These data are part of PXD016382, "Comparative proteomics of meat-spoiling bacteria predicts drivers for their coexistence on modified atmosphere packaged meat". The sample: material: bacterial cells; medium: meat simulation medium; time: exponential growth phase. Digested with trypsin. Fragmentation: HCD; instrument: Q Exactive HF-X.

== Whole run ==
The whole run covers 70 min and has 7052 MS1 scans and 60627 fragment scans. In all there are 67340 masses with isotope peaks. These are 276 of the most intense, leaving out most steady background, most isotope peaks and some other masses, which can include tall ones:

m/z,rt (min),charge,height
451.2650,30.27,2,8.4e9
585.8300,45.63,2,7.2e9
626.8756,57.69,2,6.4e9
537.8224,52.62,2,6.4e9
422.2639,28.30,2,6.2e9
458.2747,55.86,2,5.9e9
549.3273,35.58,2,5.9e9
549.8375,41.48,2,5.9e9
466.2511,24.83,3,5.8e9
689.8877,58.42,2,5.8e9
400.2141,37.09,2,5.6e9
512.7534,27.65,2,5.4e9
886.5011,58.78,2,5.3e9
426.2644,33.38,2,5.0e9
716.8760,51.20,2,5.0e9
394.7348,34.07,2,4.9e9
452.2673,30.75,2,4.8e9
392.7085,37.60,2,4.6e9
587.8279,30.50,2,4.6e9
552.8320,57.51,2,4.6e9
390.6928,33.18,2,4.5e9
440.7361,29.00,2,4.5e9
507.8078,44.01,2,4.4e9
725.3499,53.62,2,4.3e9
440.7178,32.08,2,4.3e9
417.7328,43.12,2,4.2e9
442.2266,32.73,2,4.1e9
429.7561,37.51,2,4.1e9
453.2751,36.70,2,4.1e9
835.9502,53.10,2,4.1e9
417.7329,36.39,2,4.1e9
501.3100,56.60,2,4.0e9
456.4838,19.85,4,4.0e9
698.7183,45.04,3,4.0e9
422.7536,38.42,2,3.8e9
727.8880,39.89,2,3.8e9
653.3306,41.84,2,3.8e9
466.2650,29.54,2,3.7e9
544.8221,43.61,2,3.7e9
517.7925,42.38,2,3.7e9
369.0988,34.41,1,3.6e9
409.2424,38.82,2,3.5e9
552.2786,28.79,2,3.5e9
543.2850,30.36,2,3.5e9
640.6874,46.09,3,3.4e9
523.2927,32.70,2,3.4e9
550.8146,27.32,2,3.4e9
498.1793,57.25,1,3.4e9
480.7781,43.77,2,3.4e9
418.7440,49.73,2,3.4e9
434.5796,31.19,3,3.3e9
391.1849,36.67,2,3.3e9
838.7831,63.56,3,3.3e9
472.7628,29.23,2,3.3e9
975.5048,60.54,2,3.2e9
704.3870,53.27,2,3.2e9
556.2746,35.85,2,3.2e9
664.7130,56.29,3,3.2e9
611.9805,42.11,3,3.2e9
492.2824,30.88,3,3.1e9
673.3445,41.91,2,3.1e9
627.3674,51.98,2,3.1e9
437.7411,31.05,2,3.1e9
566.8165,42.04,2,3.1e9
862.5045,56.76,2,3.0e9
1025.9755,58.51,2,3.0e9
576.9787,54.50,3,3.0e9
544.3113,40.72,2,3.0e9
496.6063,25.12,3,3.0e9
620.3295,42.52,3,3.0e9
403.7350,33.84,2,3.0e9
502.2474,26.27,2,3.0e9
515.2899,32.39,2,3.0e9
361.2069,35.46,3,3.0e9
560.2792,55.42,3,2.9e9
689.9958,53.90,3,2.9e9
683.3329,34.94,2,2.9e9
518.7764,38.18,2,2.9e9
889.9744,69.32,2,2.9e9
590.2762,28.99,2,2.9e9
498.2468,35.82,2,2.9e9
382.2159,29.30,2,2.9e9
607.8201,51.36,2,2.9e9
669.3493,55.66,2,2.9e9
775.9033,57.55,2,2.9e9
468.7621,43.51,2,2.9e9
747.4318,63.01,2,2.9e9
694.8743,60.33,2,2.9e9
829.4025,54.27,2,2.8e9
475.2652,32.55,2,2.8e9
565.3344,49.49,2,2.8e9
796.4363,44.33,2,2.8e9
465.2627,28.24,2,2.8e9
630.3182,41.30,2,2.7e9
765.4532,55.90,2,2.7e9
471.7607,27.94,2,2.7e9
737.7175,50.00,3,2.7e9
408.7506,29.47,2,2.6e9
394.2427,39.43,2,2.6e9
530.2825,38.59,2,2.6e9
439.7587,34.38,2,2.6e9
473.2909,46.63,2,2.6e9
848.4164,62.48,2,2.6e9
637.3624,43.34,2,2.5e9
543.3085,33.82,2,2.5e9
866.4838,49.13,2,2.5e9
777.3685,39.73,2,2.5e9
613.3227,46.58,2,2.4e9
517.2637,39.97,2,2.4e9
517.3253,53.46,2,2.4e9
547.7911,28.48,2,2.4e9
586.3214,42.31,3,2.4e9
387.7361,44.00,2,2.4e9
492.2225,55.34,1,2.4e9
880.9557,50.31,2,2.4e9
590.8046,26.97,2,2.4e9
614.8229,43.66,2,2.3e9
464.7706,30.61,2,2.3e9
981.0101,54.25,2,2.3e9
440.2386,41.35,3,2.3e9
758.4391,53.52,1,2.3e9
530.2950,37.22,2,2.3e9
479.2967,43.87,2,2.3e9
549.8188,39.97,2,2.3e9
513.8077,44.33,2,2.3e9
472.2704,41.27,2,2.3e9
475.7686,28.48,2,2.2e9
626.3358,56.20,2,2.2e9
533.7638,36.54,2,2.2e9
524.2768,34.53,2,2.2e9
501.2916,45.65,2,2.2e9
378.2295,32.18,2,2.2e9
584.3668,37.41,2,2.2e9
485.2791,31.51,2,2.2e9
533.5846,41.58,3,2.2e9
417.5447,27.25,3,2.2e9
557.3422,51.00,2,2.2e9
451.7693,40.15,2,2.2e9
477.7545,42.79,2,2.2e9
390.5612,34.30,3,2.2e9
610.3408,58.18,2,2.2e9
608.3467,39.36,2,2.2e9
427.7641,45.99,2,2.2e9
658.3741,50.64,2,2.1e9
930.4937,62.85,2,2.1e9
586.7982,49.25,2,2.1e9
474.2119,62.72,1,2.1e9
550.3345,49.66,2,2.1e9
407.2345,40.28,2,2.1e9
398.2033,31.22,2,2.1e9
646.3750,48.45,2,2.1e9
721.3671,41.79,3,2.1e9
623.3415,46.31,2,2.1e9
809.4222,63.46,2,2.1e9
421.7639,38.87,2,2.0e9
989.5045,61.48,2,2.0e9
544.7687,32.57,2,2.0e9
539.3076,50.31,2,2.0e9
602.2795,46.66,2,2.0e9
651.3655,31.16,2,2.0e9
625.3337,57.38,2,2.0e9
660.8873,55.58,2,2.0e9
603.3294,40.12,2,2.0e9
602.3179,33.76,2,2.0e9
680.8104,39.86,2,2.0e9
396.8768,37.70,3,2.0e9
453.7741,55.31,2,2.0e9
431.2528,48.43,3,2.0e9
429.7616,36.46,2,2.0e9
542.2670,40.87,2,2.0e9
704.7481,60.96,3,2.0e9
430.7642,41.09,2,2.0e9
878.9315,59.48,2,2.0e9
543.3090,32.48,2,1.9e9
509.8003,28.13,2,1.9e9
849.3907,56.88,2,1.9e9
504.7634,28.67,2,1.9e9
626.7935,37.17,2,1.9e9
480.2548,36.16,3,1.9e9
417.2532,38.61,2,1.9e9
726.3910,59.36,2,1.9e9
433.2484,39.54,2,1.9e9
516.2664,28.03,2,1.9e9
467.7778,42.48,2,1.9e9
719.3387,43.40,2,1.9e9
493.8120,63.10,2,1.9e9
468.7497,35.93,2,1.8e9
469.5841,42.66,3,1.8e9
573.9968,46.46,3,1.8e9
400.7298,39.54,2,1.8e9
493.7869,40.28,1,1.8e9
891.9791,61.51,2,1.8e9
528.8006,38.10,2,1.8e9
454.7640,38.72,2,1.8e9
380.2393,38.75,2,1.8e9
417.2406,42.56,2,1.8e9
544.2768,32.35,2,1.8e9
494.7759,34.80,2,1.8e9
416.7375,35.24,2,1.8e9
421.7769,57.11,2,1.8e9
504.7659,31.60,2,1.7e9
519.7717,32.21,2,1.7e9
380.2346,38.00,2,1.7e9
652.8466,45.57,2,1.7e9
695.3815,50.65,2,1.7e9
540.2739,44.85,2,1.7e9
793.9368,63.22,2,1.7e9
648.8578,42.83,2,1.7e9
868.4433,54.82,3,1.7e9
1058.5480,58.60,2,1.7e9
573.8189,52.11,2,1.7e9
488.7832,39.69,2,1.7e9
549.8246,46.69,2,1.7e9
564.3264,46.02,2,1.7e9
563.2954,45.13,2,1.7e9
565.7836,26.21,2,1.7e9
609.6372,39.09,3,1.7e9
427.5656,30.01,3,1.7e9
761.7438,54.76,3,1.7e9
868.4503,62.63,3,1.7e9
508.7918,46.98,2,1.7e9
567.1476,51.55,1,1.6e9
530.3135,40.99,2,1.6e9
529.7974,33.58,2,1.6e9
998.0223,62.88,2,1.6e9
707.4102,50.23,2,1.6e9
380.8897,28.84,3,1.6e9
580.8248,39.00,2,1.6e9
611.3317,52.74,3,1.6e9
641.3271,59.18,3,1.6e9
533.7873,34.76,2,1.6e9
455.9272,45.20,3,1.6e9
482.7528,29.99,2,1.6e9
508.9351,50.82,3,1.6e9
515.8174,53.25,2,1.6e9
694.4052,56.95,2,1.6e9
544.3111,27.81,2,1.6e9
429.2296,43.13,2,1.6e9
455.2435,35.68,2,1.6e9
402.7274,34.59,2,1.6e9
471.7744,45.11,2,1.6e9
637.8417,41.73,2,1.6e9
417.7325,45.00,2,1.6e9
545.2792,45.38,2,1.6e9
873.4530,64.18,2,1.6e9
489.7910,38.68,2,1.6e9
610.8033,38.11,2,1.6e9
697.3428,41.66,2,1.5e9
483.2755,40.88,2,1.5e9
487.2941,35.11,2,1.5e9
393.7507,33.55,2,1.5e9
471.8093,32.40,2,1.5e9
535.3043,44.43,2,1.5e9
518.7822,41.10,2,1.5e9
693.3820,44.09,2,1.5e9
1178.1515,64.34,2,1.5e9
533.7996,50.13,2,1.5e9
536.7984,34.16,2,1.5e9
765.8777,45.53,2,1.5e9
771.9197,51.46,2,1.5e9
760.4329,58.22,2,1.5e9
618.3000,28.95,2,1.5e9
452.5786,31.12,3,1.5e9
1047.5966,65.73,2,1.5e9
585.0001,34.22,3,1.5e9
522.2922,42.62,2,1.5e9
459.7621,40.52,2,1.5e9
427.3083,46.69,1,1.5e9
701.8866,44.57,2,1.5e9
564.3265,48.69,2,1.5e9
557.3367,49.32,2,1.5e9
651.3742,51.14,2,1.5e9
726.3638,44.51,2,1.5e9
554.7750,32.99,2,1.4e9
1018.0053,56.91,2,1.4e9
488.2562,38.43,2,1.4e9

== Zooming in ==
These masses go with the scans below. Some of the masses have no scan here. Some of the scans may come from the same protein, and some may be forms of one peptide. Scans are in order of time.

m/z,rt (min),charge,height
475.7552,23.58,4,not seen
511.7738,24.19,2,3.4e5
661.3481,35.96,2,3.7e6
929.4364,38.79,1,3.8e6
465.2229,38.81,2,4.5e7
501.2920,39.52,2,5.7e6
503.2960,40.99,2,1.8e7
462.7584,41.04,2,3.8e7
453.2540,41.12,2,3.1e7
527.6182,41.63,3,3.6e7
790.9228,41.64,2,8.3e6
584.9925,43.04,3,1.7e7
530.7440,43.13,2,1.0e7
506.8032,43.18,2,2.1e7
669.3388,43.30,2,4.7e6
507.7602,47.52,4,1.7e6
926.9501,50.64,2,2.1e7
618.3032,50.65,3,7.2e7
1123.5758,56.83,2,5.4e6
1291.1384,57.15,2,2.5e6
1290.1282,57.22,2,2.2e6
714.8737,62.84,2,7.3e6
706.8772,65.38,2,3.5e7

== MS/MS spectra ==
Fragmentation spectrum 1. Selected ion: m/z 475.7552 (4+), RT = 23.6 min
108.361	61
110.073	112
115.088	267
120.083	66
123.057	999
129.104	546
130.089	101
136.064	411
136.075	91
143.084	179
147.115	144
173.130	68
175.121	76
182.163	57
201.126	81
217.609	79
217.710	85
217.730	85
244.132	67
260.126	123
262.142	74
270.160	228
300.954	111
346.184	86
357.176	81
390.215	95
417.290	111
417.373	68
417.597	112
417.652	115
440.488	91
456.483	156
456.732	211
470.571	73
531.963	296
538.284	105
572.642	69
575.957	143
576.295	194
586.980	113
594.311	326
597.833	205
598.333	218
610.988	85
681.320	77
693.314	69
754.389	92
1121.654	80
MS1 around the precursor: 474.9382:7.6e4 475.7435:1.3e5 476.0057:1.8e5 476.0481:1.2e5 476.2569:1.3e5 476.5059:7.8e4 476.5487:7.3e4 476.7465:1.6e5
What each peak is: none
Putative peptide: no peptide assigned

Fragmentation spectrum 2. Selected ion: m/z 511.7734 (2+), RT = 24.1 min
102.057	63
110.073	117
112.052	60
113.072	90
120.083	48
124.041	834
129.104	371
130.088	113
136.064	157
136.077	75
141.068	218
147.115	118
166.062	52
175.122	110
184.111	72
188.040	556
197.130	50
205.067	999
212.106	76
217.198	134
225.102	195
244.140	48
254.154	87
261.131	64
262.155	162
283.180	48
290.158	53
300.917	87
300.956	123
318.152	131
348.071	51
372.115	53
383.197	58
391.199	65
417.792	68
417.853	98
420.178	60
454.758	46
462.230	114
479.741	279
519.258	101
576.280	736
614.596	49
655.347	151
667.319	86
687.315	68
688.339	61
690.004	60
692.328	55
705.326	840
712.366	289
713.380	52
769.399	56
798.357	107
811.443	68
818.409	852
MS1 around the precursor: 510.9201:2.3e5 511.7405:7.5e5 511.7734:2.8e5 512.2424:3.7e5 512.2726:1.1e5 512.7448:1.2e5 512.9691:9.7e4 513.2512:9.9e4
What each peak is: none
Putative peptide: no reliable match

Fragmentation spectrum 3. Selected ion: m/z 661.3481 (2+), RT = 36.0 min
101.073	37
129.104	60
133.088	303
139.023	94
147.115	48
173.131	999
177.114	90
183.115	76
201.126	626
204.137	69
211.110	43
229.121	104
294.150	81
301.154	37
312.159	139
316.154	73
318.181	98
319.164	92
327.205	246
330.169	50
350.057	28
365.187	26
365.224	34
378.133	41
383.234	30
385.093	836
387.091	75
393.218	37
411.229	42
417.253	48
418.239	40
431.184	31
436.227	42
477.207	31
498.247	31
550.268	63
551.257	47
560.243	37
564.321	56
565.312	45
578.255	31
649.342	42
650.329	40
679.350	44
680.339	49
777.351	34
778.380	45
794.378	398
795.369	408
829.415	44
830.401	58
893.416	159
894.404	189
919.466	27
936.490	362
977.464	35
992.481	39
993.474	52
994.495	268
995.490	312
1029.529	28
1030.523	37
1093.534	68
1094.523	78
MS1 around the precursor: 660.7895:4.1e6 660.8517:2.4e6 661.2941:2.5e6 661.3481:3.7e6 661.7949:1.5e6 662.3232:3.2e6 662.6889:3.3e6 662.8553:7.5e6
What each peak is:
147.115  y1 +K
294.150  y2 +M[+15.9949]
365.187  y3 +A
436.227  y4 +A
551.257  y5 +N[+0.9840]
650.329  y6 +V
894.404  y8 +DE
993.474  y9 +V
1094.523  y10 +T
129.104  y1-H2O
830.401  y8-CH4SO
1030.523  y10-CH4SO
Putative peptide: KVTVDEVN[+0.9840]AAM[+15.9949]K
ID confidence: doubtful
Other possibilities: KVTVDEVNAAM[+15.9949]K picked at isotope +1 (doubtful)
From: Glyceraldehyde-3-phosphate dehydrogenase (gap, A0AAW9JVP1, Carnobacterium maltaromaticum), if the peptide is right

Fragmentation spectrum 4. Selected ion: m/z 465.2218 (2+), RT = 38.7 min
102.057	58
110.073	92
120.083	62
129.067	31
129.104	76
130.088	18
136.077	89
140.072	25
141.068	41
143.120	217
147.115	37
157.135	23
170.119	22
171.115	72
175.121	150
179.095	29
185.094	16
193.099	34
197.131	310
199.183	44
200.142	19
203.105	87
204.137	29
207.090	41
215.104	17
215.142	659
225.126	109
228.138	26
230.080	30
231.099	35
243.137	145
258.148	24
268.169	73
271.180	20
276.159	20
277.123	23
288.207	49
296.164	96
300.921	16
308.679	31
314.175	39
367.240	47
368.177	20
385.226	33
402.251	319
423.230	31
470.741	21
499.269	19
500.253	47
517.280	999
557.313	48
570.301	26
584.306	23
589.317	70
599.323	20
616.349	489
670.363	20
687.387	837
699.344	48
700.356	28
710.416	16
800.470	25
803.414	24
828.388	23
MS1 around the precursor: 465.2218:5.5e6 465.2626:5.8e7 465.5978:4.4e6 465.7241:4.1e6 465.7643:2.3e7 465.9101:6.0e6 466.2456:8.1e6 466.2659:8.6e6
What each peak is:
147.115  y1 +K
276.159  y2 +E
423.230  y3 +F
570.301  y4 +F
699.344  y5 +E
828.388  y6 +E
231.099  b2 +TE
129.104  y1-H2O
130.088  y1-NH3
258.148  y2-H2O
203.105  a2
102.057  immonium E
120.083  immonium F
Putative peptide: TEEFFEK
ID confidence: fairly confident
From: a variant or close relative of dTDP-4-dehydrorhamnose 3,5-epimerase (C122C_0403, A0ABP2B2R7)
Probably mixed in: ELAVDNIR/2 at m/z 465.26, with y1 175.121, b2 243.137, y2 288.207, b3 314.175, y3 402.251, y4 517.280, y5 616.349, y6 687.387, y7 800.470

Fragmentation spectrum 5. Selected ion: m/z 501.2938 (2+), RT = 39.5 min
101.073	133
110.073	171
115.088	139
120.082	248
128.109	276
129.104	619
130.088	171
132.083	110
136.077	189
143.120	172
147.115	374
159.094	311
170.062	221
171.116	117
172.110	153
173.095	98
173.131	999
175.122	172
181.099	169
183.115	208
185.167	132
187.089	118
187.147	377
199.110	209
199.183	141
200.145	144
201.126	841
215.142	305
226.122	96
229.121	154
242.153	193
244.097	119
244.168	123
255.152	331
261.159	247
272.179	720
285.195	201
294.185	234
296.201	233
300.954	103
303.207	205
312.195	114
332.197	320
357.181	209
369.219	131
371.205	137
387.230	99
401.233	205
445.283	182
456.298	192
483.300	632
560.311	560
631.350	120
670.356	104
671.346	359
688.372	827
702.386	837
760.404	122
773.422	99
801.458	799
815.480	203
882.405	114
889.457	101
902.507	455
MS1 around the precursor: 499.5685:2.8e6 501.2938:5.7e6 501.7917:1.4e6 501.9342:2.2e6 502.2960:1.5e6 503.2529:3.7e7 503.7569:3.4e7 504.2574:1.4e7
What each peak is:
147.115  y1 +K
261.159  y2 +N
332.197  y3 +A
445.283  y4 +I
560.311  y5 +D
688.372  y6 +Q
801.458  y7 +I
401.233  y7(2+)
902.507  y8 +T
201.126  b2 +VT
129.104  y1-H2O
130.088  y1-NH3
670.356  y6-H2O
671.346  y6-NH3
183.115  b2-H2O
296.201  b3-H2O
173.131  a2
187.147  int(TI-CO)
215.142  int(TI)
229.121  int(DI)
242.153  int(IQ)
244.097  int(QD)
357.181  int(IQD)
101.073  immonium Q
Putative peptide: VTIQDIANK
ID confidence: confident
From: LacI family DNA-binding transcriptional regulator (C122C_0556, A0A9Q3SY23)

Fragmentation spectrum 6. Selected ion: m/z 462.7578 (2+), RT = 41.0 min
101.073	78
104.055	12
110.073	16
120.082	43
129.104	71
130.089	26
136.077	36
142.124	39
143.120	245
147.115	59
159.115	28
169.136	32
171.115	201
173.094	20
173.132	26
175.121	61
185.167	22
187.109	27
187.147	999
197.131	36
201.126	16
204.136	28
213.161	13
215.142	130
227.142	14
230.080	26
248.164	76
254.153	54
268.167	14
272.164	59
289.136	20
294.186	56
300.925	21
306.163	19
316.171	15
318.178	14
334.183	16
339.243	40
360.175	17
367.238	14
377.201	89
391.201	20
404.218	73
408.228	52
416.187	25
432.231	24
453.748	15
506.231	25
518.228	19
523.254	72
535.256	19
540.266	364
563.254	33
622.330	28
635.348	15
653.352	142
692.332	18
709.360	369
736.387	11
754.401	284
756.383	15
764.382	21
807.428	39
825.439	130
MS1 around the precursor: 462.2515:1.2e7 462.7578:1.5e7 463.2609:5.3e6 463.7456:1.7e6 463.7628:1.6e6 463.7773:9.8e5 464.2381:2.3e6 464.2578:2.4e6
What each peak is:
175.121  y1 +R
306.163  y2 +M
377.201  y3 +A
540.266  y4 +Y
653.352  y5 +L
754.401  y6 +T
825.439  y7 +A
171.115  b2 +VA
272.164  b3 +T
289.136  y2-NH3
360.175  y3-NH3
736.387  y6-H2O
807.428  y7-H2O
404.218  y7-H2O(2+)
254.153  b3-H2O
367.238  b4-H2O
143.120  a2
453.748  precursor-H2O(2+)
173.094  int(AT)
104.055  immonium M
136.077  immonium Y
Putative peptide: VATLYAMR
ID confidence: confident
From: GNAT family N-acetyltransferase (KII88_00090, A0AB35FW22)
Probably mixed in: TISVDNFK/2 at m/z 462.25, with y1 147.115, b2 215.142, y2 294.186, y3 408.228, y4 523.254, y5 622.330, y6 709.360

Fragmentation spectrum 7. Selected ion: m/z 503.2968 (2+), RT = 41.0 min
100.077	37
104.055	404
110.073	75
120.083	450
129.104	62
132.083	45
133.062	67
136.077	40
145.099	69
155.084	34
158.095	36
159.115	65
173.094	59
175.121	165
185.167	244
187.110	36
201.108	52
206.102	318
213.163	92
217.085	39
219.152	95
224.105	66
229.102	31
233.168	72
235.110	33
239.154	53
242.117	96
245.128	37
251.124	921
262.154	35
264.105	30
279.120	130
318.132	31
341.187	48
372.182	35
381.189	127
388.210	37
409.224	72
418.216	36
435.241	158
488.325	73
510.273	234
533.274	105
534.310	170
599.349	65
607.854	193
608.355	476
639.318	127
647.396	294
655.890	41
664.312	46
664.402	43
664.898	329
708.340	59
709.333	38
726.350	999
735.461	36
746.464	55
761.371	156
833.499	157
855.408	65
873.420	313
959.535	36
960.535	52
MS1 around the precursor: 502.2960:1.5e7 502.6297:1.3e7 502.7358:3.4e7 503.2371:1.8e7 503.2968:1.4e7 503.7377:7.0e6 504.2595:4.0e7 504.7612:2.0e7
What each peak is:
175.121  y1 +R
435.241  y3 +PY
534.310  y4 +V
647.396  y5 +I
746.464  y6 +V
833.499  y7 +S
173.094  b2 +AT
158.095  y1-NH3
418.216  y3-NH3
155.084  b2-H2O
242.117  b3-H2O
341.187  b4-H2O
145.099  a2
136.077  immonium Y
Putative peptide: ATSVIVPYR
ID confidence: confident
From: LacI family DNA-binding transcriptional regulator (C122C_0556, A0A9Q3SY23)
Probably mixed in: MFSETFSR/2 at m/z 502.74, with y2 262.154, b2 279.120, y3 409.224, y4 510.273, y5 639.318, y6 726.350, y7 873.420

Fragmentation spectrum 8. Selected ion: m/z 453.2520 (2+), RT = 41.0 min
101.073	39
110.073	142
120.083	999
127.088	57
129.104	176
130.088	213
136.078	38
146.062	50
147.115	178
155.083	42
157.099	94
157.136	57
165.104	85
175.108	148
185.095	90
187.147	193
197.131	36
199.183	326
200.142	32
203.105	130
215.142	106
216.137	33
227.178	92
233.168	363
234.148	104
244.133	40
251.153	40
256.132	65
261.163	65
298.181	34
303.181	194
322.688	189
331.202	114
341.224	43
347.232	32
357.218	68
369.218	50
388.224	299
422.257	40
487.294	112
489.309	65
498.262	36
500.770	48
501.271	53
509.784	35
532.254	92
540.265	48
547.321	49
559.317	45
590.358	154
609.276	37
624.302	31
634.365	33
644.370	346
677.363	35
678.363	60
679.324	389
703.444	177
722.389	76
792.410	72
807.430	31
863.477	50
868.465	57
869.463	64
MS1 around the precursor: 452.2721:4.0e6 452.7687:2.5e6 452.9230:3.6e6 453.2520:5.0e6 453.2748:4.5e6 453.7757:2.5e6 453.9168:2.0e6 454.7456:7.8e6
What each peak is:
303.181  y2 +QR
532.254  y4 +ND
679.324  y5 +F
792.410  y6 +L
227.178  b2 +LL
199.183  a2
101.073  immonium Q
120.083  immonium F
Putative peptide: LLFNDQR
ID confidence: tentative
From: LacI family DNA-binding transcriptional regulator (C122C_0556, A0A9Q3SY23), if the peptide is right
Probably mixed in: LELHGTAFVGPSK/3 at m/z 452.59, with y1 147.115, y2 234.148, y3 331.202, y4 388.224, y5 487.294, y6 634.365, b7 722.389, y9 863.477, b8 869.463

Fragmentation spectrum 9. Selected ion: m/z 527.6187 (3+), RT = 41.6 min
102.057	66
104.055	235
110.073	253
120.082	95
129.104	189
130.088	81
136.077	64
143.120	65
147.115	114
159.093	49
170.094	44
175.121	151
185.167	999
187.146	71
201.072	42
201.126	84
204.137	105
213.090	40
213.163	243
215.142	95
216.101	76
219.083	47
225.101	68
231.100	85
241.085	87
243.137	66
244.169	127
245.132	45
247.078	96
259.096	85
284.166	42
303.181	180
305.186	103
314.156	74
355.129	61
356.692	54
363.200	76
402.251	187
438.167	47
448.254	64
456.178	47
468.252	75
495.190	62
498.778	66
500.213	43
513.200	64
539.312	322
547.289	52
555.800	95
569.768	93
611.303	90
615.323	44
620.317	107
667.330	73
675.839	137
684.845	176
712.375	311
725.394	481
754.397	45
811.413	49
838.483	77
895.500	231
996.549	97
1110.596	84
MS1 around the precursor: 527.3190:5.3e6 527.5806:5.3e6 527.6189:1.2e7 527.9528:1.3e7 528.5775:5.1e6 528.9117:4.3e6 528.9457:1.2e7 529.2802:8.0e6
What each peak is:
175.121  y1 +R
303.181  y2 +Q
402.251  y3 +V
539.312  y4 +H
725.394  y5 +W
363.200  y5(2+)
838.483  y6 +I
895.500  y7 +G
448.254  y7(2+)
996.549  y8 +T
498.778  y8(2+)
1110.596  y9 +N
555.800  y9(2+)
620.317  y10(2+) +E
684.845  y11(2+) +E
213.163  b2 +VI
547.289  y9-NH3(2+)
675.839  y11-H2O(2+)
185.167  a2
215.142  int(IE-CO)
216.101  int(NT)
231.100  int(EE-CO)
241.085  int(EE-H2O)
243.137  int(IE)
259.096  int(EE)
102.057  immonium E
110.073  immonium H
159.093  immonium W
Putative peptide: VIEENTGIWHVQR
ID confidence: confident
From: GNAT family N-acetyltransferase (KII88_00090, A0AB35FW22)

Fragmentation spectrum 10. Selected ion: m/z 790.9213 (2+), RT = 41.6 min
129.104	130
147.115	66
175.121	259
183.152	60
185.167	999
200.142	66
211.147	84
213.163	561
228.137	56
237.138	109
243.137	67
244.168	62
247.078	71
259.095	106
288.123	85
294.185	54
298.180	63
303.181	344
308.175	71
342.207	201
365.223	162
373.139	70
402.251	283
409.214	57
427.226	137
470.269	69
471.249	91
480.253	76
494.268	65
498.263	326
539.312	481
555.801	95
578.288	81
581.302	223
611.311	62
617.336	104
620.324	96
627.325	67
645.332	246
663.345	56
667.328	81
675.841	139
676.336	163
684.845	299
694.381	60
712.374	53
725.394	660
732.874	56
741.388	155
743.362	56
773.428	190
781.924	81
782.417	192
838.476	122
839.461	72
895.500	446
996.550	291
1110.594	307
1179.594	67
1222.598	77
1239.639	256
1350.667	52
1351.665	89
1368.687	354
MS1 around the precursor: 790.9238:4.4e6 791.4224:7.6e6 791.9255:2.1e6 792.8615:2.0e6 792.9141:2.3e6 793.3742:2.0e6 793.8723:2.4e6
The same neutral mass as scan 9, at another charge and at about the same time. The peaks in common include scan 9's y5, y6, y7, y8, y9, y9(2+), y10(2+) and y11(2+).
What each peak is:
175.121  y1 +R
303.181  y2 +Q
402.251  y3 +V
539.312  y4 +H
725.394  y5 +W
838.476  y6 +I
895.500  y7 +G
996.550  y8 +T
1110.594  y9 +N
555.801  y9(2+)
1239.639  y10 +E
620.324  y10(2+)
1368.687  y11 +E
684.845  y11(2+)
741.388  y12(2+) +I
213.163  b2 +VI
342.207  b3 +E
471.249  b4 +E
743.362  b7 +NTG
1179.594  b10 +IWH
611.311  y10-H2O(2+)
1350.667  y11-H2O
1351.665  y11-NH3
675.841  y11-H2O(2+)
676.336  y11-NH3(2+)
732.874  y12-NH3(2+)
185.167  a2
781.924  precursor-H2O(2+)
782.417  precursor-NH3(2+)
200.142  int(VQ-CO)
228.137  int(VQ)
237.138  int(HV)
243.137  int(IE)
259.095  int(EE)
373.139  int(EEN)
Putative peptide: VIEENTGIWHVQR
ID confidence: confident
From: GNAT family N-acetyltransferase (KII88_00090, A0AB35FW22)

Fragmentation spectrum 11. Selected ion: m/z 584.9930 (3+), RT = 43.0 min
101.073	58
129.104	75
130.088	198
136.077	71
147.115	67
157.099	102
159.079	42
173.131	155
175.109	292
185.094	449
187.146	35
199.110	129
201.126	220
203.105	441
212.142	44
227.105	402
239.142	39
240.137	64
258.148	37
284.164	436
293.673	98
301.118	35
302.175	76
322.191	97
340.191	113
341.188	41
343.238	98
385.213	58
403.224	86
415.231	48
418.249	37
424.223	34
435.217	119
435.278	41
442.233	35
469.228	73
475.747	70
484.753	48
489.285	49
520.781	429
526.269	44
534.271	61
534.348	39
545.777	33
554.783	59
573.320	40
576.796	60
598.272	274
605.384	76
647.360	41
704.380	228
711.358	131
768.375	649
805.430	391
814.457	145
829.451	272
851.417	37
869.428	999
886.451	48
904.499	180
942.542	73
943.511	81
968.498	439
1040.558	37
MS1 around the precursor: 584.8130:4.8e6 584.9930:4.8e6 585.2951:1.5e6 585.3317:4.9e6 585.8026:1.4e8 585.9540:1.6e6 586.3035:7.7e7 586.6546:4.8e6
What each peak is:
418.249  y4
489.285  y5 +A
293.673  y6(2+) +P
886.451  y9 +N[+0.9840]GQ
322.191  b3 +ALH
435.278  b4 +I
534.348  b5 +V
605.384  b6 +A
869.428  y9-NH3
435.217  y9-NH3(2+)
968.498  y10-NH3
484.753  y10-NH3(2+)
240.137  int(PAA)
301.118  int(N[+0.9840]GQ)
341.188  int(PAAT)
101.073  immonium Q
136.077  immonium Y
Putative peptide: ALHIVAYVN[+0.9840]GQPAATAR
ID confidence: tentative
From: GNAT family N-acetyltransferase (KII88_00090, A0AB35FW22), if the peptide is right

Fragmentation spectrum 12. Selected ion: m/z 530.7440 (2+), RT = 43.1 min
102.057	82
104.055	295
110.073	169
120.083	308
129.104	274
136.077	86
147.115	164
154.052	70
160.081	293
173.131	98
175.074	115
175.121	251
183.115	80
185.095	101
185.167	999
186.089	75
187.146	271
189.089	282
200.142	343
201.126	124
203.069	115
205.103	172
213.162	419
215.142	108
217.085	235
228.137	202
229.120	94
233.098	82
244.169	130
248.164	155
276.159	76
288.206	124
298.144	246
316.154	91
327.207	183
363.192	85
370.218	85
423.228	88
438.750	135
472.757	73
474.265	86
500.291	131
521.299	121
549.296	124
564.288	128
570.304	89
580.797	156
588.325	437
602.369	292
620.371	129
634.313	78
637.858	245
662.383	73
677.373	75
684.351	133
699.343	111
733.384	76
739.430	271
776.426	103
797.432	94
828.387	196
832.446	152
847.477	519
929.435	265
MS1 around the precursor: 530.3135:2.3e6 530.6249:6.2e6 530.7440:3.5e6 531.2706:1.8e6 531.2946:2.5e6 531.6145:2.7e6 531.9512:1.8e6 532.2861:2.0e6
Compared with scan 4, the neutral mass is about 131.04 Da heavier. Shared peaks include that scan's y1, y2, y3, y4, y5 and y6.
What each peak is:
147.115  y1 +K
276.159  y2 +E
423.228  y3 +F
570.304  y4 +F
699.343  y5 +E
828.387  y6 +E
929.435  y7 +T
233.098  b2 +MT
129.104  y1-H2O
205.103  a2
102.057  immonium E
104.055  immonium M
120.083  immonium F
Putative peptide: MTEEFFEK
ID confidence: confident
From: a variant or close relative of dTDP-4-dehydrorhamnose 3,5-epimerase (C122C_0403, A0ABP2B2R7)
Probably mixed in: VLANLSVDTK/2 at m/z 530.31, with b2 213.162, y2 248.164, y3 363.192, y5 549.296, y6 662.383, y7 776.426

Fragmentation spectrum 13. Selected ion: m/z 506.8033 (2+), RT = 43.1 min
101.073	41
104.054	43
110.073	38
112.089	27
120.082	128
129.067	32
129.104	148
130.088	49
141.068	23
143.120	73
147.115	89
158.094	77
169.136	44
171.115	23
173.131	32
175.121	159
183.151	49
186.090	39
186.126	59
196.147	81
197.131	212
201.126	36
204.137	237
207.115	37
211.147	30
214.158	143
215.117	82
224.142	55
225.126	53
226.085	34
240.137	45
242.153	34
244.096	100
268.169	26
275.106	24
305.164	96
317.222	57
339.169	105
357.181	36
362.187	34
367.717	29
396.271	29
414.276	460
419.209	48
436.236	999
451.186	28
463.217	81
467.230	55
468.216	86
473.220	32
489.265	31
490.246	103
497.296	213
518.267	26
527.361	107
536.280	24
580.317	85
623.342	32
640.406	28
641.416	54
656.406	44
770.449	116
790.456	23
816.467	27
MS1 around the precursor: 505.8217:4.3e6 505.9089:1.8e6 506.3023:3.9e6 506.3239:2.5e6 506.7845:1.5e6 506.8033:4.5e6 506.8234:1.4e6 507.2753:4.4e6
What each peak is:
147.115  y1 +K
204.137  y2 +G
317.222  y3 +L
414.276  y4 +P
527.361  y5 +L
656.406  y6 +E
770.449  y7 +N
242.153  b2 +QL
129.104  y1-H2O
130.088  y1-NH3
186.126  y2-H2O
224.142  b2-H2O
225.126  b2-NH3
339.169  b3-NH3
467.230  b4-H2O
468.216  b4-NH3
580.317  b5-H2O
790.456  b7-H2O
101.073  a1
214.158  a2
497.296  precursor-H2O(2+)
268.169  int(PLG)
357.181  int(LNE)
Putative peptide: QLNELPLGK picked at isotope +1
ID confidence: confident
From: Transcriptional regulator MraZ (mraZ, A0AB35FYK8)

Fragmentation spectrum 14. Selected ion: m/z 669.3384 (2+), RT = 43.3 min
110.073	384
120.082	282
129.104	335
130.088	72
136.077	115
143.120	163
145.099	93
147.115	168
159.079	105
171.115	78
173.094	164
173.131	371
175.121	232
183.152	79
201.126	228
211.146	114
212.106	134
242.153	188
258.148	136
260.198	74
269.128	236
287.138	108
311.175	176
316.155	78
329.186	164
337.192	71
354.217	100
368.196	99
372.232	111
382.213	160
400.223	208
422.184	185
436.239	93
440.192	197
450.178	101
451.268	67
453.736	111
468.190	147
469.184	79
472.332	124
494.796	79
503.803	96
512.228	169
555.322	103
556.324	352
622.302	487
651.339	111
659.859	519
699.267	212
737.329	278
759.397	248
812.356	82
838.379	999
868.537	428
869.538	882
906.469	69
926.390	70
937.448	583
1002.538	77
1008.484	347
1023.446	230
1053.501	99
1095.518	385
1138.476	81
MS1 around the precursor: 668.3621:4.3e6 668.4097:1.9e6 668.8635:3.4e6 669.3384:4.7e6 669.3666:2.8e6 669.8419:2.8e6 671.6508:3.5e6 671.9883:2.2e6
What each peak is:
175.121  y1 +R
436.239  y3 +FN
622.302  y5 +GE
737.329  y6 +D
838.379  y7 +T
937.448  y8 +V
1008.484  y9 +A
1095.518  y10 +S
242.153  b3 +AGL
329.186  b4 +S
400.223  b5 +A
311.175  b4-H2O
382.213  b5-H2O
372.232  a5
258.148  int(GLS)
316.155  int(VTD)
120.082  immonium F
Putative peptide: AGLSAVTDGEFNR picked at isotope +1
ID confidence: confident
From: Vitamin B12 independent methionine synthase (KII88_08865, A0AB35G1D0)

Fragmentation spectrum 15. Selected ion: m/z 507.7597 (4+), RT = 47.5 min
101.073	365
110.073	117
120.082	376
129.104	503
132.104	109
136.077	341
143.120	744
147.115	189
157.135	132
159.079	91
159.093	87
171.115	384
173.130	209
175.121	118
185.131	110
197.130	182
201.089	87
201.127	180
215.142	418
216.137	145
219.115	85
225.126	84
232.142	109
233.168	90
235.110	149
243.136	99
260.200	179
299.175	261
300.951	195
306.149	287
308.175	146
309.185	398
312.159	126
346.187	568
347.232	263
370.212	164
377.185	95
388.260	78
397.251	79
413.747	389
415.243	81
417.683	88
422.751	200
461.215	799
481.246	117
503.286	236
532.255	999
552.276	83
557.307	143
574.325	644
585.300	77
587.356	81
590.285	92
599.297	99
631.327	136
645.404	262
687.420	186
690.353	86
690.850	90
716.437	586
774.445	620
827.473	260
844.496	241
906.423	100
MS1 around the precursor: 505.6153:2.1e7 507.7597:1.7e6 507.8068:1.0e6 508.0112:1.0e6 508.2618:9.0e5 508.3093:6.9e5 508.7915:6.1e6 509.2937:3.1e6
What each peak is:
175.121  y1 +R
232.142  y2 +G
346.187  y3 +N
461.215  y4 +D
532.255  y5 +A
631.327  y6 +V
171.115  b2 +GL
308.175  b3 +H
906.423  b8
599.297  b10(2+) +KY
590.285  b10-H2O(2+)
690.353  b12-H2O(2+)
690.850  b12-NH3(2+)
143.120  a2
110.073  immonium H
136.077  immonium Y
159.093  immonium W
Putative peptide: GLHAEPWDKYISVADNGR
ID confidence: confident
From: dTDP-4-dehydrorhamnose 3,5-epimerase (C122C_0403, A0ABP2B2R7)
Probably mixed in: GLQAANISKL/2 at m/z 507.81, with y1 132.104, y2 260.200, b3 299.175, y3 347.232, b4 370.212, y6 645.404, y7 716.437, y8 844.496

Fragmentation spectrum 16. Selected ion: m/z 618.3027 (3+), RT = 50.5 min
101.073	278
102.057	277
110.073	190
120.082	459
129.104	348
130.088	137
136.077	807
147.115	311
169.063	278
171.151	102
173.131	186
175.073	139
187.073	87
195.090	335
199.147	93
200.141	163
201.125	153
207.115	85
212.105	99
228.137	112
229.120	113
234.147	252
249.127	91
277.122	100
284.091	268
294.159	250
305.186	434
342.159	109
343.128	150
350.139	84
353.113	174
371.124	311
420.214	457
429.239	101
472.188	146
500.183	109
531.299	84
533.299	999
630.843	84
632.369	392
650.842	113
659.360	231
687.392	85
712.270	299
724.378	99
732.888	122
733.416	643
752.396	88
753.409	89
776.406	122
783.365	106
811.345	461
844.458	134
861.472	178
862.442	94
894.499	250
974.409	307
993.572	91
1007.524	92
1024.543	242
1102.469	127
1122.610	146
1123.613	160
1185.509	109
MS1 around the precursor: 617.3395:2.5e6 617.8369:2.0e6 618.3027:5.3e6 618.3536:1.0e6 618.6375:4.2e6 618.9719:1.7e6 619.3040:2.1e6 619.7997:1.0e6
What each peak is:
147.115  y1 +K
234.147  y2 +S
305.186  y3 +A
420.214  y4 +D
533.299  y5 +I
632.369  y6 +V
733.416  y7 +T
861.472  y8 +Q
1024.543  y9 +Y
1123.613  y10 +V
630.843  y11(2+) +H
732.888  y13(2+) +FG
776.406  y14(2+) +S
187.073  b2 +EG
129.104  y1-H2O
130.088  y1-NH3
844.458  y8-NH3
1007.524  y9-NH3
650.842  y12-NH3(2+)
724.378  y13-NH3(2+)
169.063  b2-H2O
284.091  b3-H2O
371.124  b4-H2O
712.270  b7-H2O
811.345  b8-H2O
974.409  b9-H2O
1102.469  b10-H2O
102.057  a1
173.131  int(TV-CO)
195.090  int(GH)
201.125  int(TV)
229.120  int(ID)
294.159  int(GHV)
342.159  int(FGH)
350.139  int(DSF)
429.239  int(TVID)
101.073  immonium Q
110.073  immonium H
120.082  immonium F
136.077  immonium Y
Putative peptide: EGDSFGHVYQTVIDASK
ID confidence: confident
From: dTDP-4-dehydrorhamnose 3,5-epimerase (C122C_0403, A0ABP2B2R7)

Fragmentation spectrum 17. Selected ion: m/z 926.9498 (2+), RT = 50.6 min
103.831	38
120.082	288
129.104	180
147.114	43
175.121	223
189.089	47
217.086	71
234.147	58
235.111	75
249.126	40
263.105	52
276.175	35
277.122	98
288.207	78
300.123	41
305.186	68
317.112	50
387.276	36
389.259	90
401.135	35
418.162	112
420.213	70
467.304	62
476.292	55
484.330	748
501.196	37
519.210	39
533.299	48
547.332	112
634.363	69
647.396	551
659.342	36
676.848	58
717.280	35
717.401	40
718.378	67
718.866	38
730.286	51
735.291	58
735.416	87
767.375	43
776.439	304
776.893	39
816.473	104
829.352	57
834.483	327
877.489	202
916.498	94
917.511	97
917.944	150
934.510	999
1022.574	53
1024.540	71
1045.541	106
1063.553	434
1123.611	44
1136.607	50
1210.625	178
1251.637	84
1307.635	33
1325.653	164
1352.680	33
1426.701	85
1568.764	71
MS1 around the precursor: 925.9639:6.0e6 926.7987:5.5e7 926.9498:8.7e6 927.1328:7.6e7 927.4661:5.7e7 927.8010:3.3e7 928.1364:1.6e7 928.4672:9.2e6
Same neutral mass as scan 16, in a different charge state and at about the same time. Shared peaks include scan 16's y1, y2, y3, y4, y5, y9 and y10.
What each peak is:
147.114  y1 +K
234.147  y2 +S
305.186  y3 +A
420.213  y4 +D
533.299  y5 +I
1024.540  y9
1123.611  y10 +V
730.286  b7
829.352  b8 +V
129.104  y1-H2O
917.944  precursor-H2O(2+)
120.082  immonium F
Putative peptide: EGDSFGHVYQTVIDASK
ID confidence: fairly confident
From: dTDP-4-dehydrorhamnose 3,5-epimerase (C122C_0403, A0ABP2B2R7)
Probably mixed in: KFLSASTVTSNDTTDFEGTEYPVIR/3 at m/z 926.79, with y1 175.121, b2 276.175, y2 288.207, y3 387.276, b3 389.259, b4 476.292, y4 484.330, b5 547.332, b6 634.363, y5 647.396, b7 735.416, y6 776.439, b8 834.483, y7 877.489, y8 934.510, y9 1063.553, b11 1136.607, y10 1210.625, b12 1251.637, y11 1325.653, b13 1352.680, y12 1426.701, b15 1568.764

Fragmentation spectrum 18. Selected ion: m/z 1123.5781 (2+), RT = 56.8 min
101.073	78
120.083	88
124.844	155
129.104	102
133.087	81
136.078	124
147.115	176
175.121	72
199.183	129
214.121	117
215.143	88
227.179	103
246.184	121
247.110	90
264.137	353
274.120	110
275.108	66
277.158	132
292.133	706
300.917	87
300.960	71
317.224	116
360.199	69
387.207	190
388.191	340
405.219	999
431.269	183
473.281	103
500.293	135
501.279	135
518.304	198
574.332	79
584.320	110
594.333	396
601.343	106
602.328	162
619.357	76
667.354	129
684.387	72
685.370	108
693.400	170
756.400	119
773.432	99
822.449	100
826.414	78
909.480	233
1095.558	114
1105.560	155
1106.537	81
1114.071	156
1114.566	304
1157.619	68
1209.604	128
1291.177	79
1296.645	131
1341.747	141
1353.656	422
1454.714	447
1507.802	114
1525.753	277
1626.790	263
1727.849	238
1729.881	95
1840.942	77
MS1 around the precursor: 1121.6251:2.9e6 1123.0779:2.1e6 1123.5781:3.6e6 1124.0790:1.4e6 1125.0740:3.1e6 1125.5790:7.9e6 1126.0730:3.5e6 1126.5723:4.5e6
What each peak is:
147.115  y1 +K
246.184  y2 +V
317.224  y3 +A
431.269  y4 +N
594.333  y5 +Y
693.400  y6 +V
822.449  y7 +E
909.480  y8 +S
1095.558  y9 +W
1209.604  y10 +N
1296.645  y11 +S
1353.656  y12 +G
1454.714  y13 +T
1525.753  y14 +A
1626.790  y15 +T
1727.849  y16 +T
1840.942  y17 +L
292.133  b2 +QY
405.219  b3 +L
518.304  b4 +L
619.357  b5 +T
129.104  y1-H2O
274.120  b2-H2O
275.108  b2-NH3
387.207  b3-H2O
388.191  b3-NH3
500.293  b4-H2O
501.279  b4-NH3
601.343  b5-H2O
602.328  b5-NH3
773.432  b7-H2O
101.073  a1
264.137  a2
1114.071  precursor-H2O(2+)
1114.566  precursor-NH3(2+)
199.183  int(LL-CO)
215.143  int(LT)
227.179  int(LL)
277.158  int(YL)
136.078  immonium Y
Putative peptide: QYLLTTATGSNWSEVYNAVK picked at isotope +1
ID confidence: confident
From: LacI family DNA-binding transcriptional regulator (C122C_0556, A0A9Q3SY23)

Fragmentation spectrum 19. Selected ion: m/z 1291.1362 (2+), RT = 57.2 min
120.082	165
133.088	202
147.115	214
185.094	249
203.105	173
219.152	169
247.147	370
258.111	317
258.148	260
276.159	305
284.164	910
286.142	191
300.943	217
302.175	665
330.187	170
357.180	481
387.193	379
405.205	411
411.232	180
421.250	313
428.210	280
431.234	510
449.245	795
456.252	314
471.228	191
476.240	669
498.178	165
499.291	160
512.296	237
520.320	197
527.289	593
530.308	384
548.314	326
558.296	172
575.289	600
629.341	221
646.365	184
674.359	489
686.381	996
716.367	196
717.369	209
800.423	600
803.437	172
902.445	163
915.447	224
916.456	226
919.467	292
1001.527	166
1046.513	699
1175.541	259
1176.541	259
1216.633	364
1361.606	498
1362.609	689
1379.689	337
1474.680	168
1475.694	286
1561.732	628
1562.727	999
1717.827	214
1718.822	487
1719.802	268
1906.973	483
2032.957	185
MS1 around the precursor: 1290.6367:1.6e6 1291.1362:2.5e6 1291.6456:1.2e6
What each peak is:
147.115  y1 +K
276.159  y2 +E
405.205  y3 +E
476.240  y4 +A
686.381  y6 +PL
800.423  y7 +N
915.447  y8 +D
1175.541  y10 +EM
1361.606  y12 +AD
1474.680  y13 +L
1561.732  y14 +S
1717.827  y16 +GV
203.105  b2 +TT
302.175  b3 +V
449.245  b4 +F
548.314  b5 +V
919.467  b9
258.148  y2-H2O
387.193  y3-H2O
185.094  b2-H2O
284.164  b3-H2O
431.234  b4-H2O
530.308  b5-H2O
716.367  b7-H2O
902.445  b9-NH3
421.250  a4
520.320  a5
219.152  int(VF-CO)
247.147  int(VF)
258.111  int(EQ)
286.142  int(VGE)
411.232  int(PLAE)
120.082  immonium F
717.369  b7-H2O M+1
916.456  y8 M+1
1176.541  y10 M+1
1362.609  y12 M+1
1475.694  y13 M+1
1562.727  y14 M+1
1718.822  y16 M+1
Putative peptide: TTVFVGEQGVSLADEMDNPLAEEK picked at isotope +2
ID confidence: confident
From: GNAT family N-acetyltransferase (KII88_00090, A0AB35FW22)

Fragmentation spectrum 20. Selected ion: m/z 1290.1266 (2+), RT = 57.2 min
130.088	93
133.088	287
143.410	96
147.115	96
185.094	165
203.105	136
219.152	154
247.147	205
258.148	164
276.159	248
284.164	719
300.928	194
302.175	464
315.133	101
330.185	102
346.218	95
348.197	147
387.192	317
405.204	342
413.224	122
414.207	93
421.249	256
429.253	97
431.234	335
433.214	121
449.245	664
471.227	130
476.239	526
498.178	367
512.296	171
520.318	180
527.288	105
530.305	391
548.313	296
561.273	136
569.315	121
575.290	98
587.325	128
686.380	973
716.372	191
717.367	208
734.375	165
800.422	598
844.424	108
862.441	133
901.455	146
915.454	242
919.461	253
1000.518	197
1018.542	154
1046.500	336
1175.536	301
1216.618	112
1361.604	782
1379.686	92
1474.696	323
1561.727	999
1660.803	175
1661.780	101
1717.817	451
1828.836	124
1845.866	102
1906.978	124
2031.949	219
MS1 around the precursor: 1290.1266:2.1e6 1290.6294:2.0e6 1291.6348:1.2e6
What each peak is:
147.115  y1 +K
276.159  y2 +E
405.204  y3 +E
476.239  y4 +A
686.380  y6 +PL
800.422  y7 +N
915.454  y8 +D
1046.500  y9 +M
1175.536  y10 +E
1361.604  y12 +AD
1474.696  y13 +L
1561.727  y14 +S
1660.803  y15 +V
1717.817  y16 +G
1845.866  y17 +Q
2031.949  y19 +GE
203.105  b2 +TT
302.175  b3 +V
449.245  b4 +F
548.313  b5 +V
734.375  b7 +GE
862.441  b8 +Q
919.461  b9 +G
1018.542  b10 +V
130.088  y1-NH3
258.148  y2-H2O
387.192  y3-H2O
1828.836  y17-NH3
185.094  b2-H2O
284.164  b3-H2O
431.234  b4-H2O
530.305  b5-H2O
587.325  b6-H2O
716.372  b7-H2O
844.424  b8-H2O
901.455  b9-H2O
1000.518  b10-H2O
421.249  a4
520.318  a5
219.152  int(VF-CO)
247.147  int(VF)
315.133  int(GEQ)
330.185  int(TVF-H2O)
346.218  int(VFV)
348.197  int(TVF)
414.207  int(VGEQ)
433.214  int(FVGE)
Putative peptide: TTVFVGEQGVSLADEMDNPLAEEK
ID confidence: confident
From: GNAT family N-acetyltransferase (KII88_00090, A0AB35FW22)

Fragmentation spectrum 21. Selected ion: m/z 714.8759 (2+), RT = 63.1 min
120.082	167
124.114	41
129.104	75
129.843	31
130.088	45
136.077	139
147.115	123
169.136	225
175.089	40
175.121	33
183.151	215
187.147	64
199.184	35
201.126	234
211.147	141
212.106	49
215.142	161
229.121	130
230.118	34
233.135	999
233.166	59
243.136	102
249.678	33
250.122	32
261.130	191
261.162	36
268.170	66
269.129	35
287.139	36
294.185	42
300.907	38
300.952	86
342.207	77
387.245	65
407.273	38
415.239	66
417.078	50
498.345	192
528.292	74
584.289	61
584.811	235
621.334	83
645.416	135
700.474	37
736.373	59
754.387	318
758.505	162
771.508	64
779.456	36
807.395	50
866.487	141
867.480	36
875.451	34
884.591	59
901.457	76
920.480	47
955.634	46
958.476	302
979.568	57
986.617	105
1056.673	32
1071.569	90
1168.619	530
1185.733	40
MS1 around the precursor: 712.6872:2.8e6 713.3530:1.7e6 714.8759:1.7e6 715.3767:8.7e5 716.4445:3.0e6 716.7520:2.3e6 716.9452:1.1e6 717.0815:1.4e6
What each peak is:
147.115  y1 +K
294.185  y2 +F
754.387  y6
958.476  y8 +GF
1071.569  y9 +L
1168.619  y10 +P
584.811  y10(2+)
261.130  b2 +M[+15.9949]L
528.292  b5 +PLG
901.457  b8 +FPE
129.104  y1-H2O
130.088  y1-NH3
736.373  y6-H2O
407.273  b4-CH4SO
233.135  a2
183.151  int(LP-CO)
211.147  int(LP)
268.170  int(PLG)
415.239  int(PLGF)
120.082  immonium F
Putative peptide: M[+15.9949]LPLGFPESFFK
ID confidence: confident
From: a variant or close relative of dTDP-4-dehydrorhamnose 3,5-epimerase (C122C_0403, A0ABP2B2R7)

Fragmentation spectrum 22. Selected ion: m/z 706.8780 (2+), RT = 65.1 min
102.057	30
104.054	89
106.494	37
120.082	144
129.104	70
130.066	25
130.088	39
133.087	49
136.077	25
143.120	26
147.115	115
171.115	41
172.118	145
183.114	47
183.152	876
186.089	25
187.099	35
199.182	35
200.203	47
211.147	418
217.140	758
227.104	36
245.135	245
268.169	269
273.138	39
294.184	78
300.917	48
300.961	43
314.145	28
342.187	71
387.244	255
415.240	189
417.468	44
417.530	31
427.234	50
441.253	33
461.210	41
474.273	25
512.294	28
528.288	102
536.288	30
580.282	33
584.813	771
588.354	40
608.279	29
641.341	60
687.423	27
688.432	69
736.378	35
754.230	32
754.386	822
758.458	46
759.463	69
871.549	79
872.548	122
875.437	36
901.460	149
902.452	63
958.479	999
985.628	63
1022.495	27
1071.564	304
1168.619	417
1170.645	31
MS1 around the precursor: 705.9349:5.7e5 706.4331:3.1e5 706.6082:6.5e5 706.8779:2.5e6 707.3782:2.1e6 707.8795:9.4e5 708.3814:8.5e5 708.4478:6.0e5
Compared with scan 21, this peptide measures about 16.00 Da lighter. Shared peaks include that scan's y1, y2, y6, y8, y9, y10 and y10(2+). Shifted by that mass: scan 21's b2 to 245.135, b5 to 512.294.
What each peak is:
147.115  y1 +K
294.184  y2 +F
441.253  y3 +F
528.288  y4 +S
754.386  y6 +PE
901.460  y7 +F
958.479  y8 +G
1071.564  y9 +L
536.288  y9(2+)
1168.619  y10 +P
584.813  y10(2+)
245.135  b2 +ML
342.187  b3 +P
512.294  b5 +LG
129.104  y1-H2O
130.088  y1-NH3
736.378  y6-H2O
217.140  a2
143.120  int(LG-CO)
171.115  int(LG)
183.152  int(LP-CO)
211.147  int(LP)
227.104  int(PE)
268.169  int(PLG)
415.240  int(PLGF)
461.210  int(FPES)
608.279  int(PESFF)
641.341  int(PLGFPE)
102.057  immonium E
104.054  immonium M
120.082  immonium F
Putative peptide: MLPLGFPESFFK
ID confidence: confident
From: a variant or close relative of dTDP-4-dehydrorhamnose 3,5-epimerase (C122C_0403, A0ABP2B2R7)

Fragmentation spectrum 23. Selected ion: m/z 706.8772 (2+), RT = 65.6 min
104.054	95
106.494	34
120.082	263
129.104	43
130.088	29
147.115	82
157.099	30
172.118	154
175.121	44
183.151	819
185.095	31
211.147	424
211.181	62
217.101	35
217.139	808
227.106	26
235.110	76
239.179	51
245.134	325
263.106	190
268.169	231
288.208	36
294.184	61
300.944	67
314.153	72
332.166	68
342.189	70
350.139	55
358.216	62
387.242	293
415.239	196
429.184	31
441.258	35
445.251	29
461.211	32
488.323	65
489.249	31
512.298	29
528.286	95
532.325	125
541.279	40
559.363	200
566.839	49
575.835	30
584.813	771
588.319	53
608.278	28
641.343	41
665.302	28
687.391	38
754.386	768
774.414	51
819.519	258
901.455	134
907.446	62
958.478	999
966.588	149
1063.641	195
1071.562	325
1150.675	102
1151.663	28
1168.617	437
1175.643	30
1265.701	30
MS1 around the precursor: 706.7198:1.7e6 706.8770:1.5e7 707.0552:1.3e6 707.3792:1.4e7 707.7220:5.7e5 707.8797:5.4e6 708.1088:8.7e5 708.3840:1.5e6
The same precursor as scan 22 and at about the same time. Recurring here: that scan's y3, y4, y6, y7, y8, y9, y10 and y10(2+).
What each peak is:
147.115  y1 +K
294.184  y2 +F
441.258  y3 +F
528.286  y4 +S
754.386  y6 +PE
901.455  y7 +F
958.478  y8 +G
1071.562  y9 +L
1168.617  y10 +P
584.813  y10(2+)
245.134  b2 +ML
342.189  b3 +P
512.298  b5 +LG
129.104  y1-H2O
130.088  y1-NH3
217.139  a2
183.151  int(LP-CO)
211.147  int(LP)
217.101  int(SF-H2O)
227.106  int(PE)
235.110  int(SF)
268.169  int(PLG)
415.239  int(PLGF)
461.211  int(FPES)
608.278  int(PESFF)
104.054  immonium M
120.082  immonium F
Putative peptide: MLPLGFPESFFK
ID confidence: confident
From: a variant or close relative of dTDP-4-dehydrorhamnose 3,5-epimerase (C122C_0403, A0ABP2B2R7)

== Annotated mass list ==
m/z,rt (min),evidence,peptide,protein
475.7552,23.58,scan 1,unknown,-
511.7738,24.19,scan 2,unknown,-
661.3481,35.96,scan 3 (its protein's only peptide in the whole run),KVTVDEVN[+0.9840]AAM[+15.9949]K (only a guess),"gap, if the peptide is right (rests on one peptide)"
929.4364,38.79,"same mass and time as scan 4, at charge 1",TEEFFEK,"a variant or close relative of dTDP-4-dehydrorhamnose 3,5-epimerase (A0ABP2B2R7)"
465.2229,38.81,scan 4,TEEFFEK,"a variant or close relative of dTDP-4-dehydrorhamnose 3,5-epimerase (A0ABP2B2R7)"
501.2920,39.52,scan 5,VTIQDIANK,LacI family DNA-binding transcriptional regulator (A0A9Q3SY23)
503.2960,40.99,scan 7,ATSVIVPYR,LacI family DNA-binding transcriptional regulator (A0A9Q3SY23)
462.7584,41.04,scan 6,VATLYAMR,GNAT family N-acetyltransferase (A0AB35FW22)
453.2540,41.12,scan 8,LLFNDQR (uncertain),"LacI family DNA-binding transcriptional regulator (A0A9Q3SY23), if the peptide is right"
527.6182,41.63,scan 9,VIEENTGIWHVQR,GNAT family N-acetyltransferase (A0AB35FW22)
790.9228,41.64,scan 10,VIEENTGIWHVQR,GNAT family N-acetyltransferase (A0AB35FW22)
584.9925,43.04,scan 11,ALHIVAYVN[+0.9840]GQPAATAR (only a guess),"GNAT family N-acetyltransferase (A0AB35FW22), if the peptide is right"
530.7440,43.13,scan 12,MTEEFFEK,"a variant or close relative of dTDP-4-dehydrorhamnose 3,5-epimerase (A0ABP2B2R7)"
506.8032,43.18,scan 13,QLNELPLGK picked at isotope +1,mraZ
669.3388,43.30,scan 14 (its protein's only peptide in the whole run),AGLSAVTDGEFNR picked at isotope +1,Vitamin B12 independent methionine synthase (A0AB35G1D0) (rests on one peptide)
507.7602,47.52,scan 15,GLHAEPWDKYISVADNGR,"dTDP-4-dehydrorhamnose 3,5-epimerase (A0ABP2B2R7)"
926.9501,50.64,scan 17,EGDSFGHVYQTVIDASK,"dTDP-4-dehydrorhamnose 3,5-epimerase (A0ABP2B2R7)"
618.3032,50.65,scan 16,EGDSFGHVYQTVIDASK,"dTDP-4-dehydrorhamnose 3,5-epimerase (A0ABP2B2R7)"
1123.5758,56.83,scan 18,QYLLTTATGSNWSEVYNAVK picked at isotope +1,LacI family DNA-binding transcriptional regulator (A0A9Q3SY23)
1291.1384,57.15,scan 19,TTVFVGEQGVSLADEMDNPLAEEK picked at isotope +2,GNAT family N-acetyltransferase (A0AB35FW22)
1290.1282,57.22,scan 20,TTVFVGEQGVSLADEMDNPLAEEK,GNAT family N-acetyltransferase (A0AB35FW22)
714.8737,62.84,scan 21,M[+15.9949]LPLGFPESFFK,"a variant or close relative of dTDP-4-dehydrorhamnose 3,5-epimerase (A0ABP2B2R7)"
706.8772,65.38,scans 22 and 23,MLPLGFPESFFK,"a variant or close relative of dTDP-4-dehydrorhamnose 3,5-epimerase (A0ABP2B2R7)"

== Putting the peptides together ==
- Scans 4, 12, 15, 16, 17, 21, 22 and 23: 5 peptides of dTDP-4-dehydrorhamnose 3,5-epimerase (C122C_0403, A0ABP2B2R7) or of its close relatives.
- Scans 5, 7 and 18: 3 peptides of LacI family DNA-binding transcriptional regulator (C122C_0556, A0A9Q3SY23). These scans cover residues 2-10, 94-113 and 314-322 of its 331 residues. Scan 8 may belong here too.
- Scans 6, 9, 10, 19 and 20: 3 peptides of GNAT family N-acetyltransferase (KII88_00090, A0AB35FW22). These scans cover residues 23-46 and 64-84 of its 147 residues. Scan 11 may belong here too.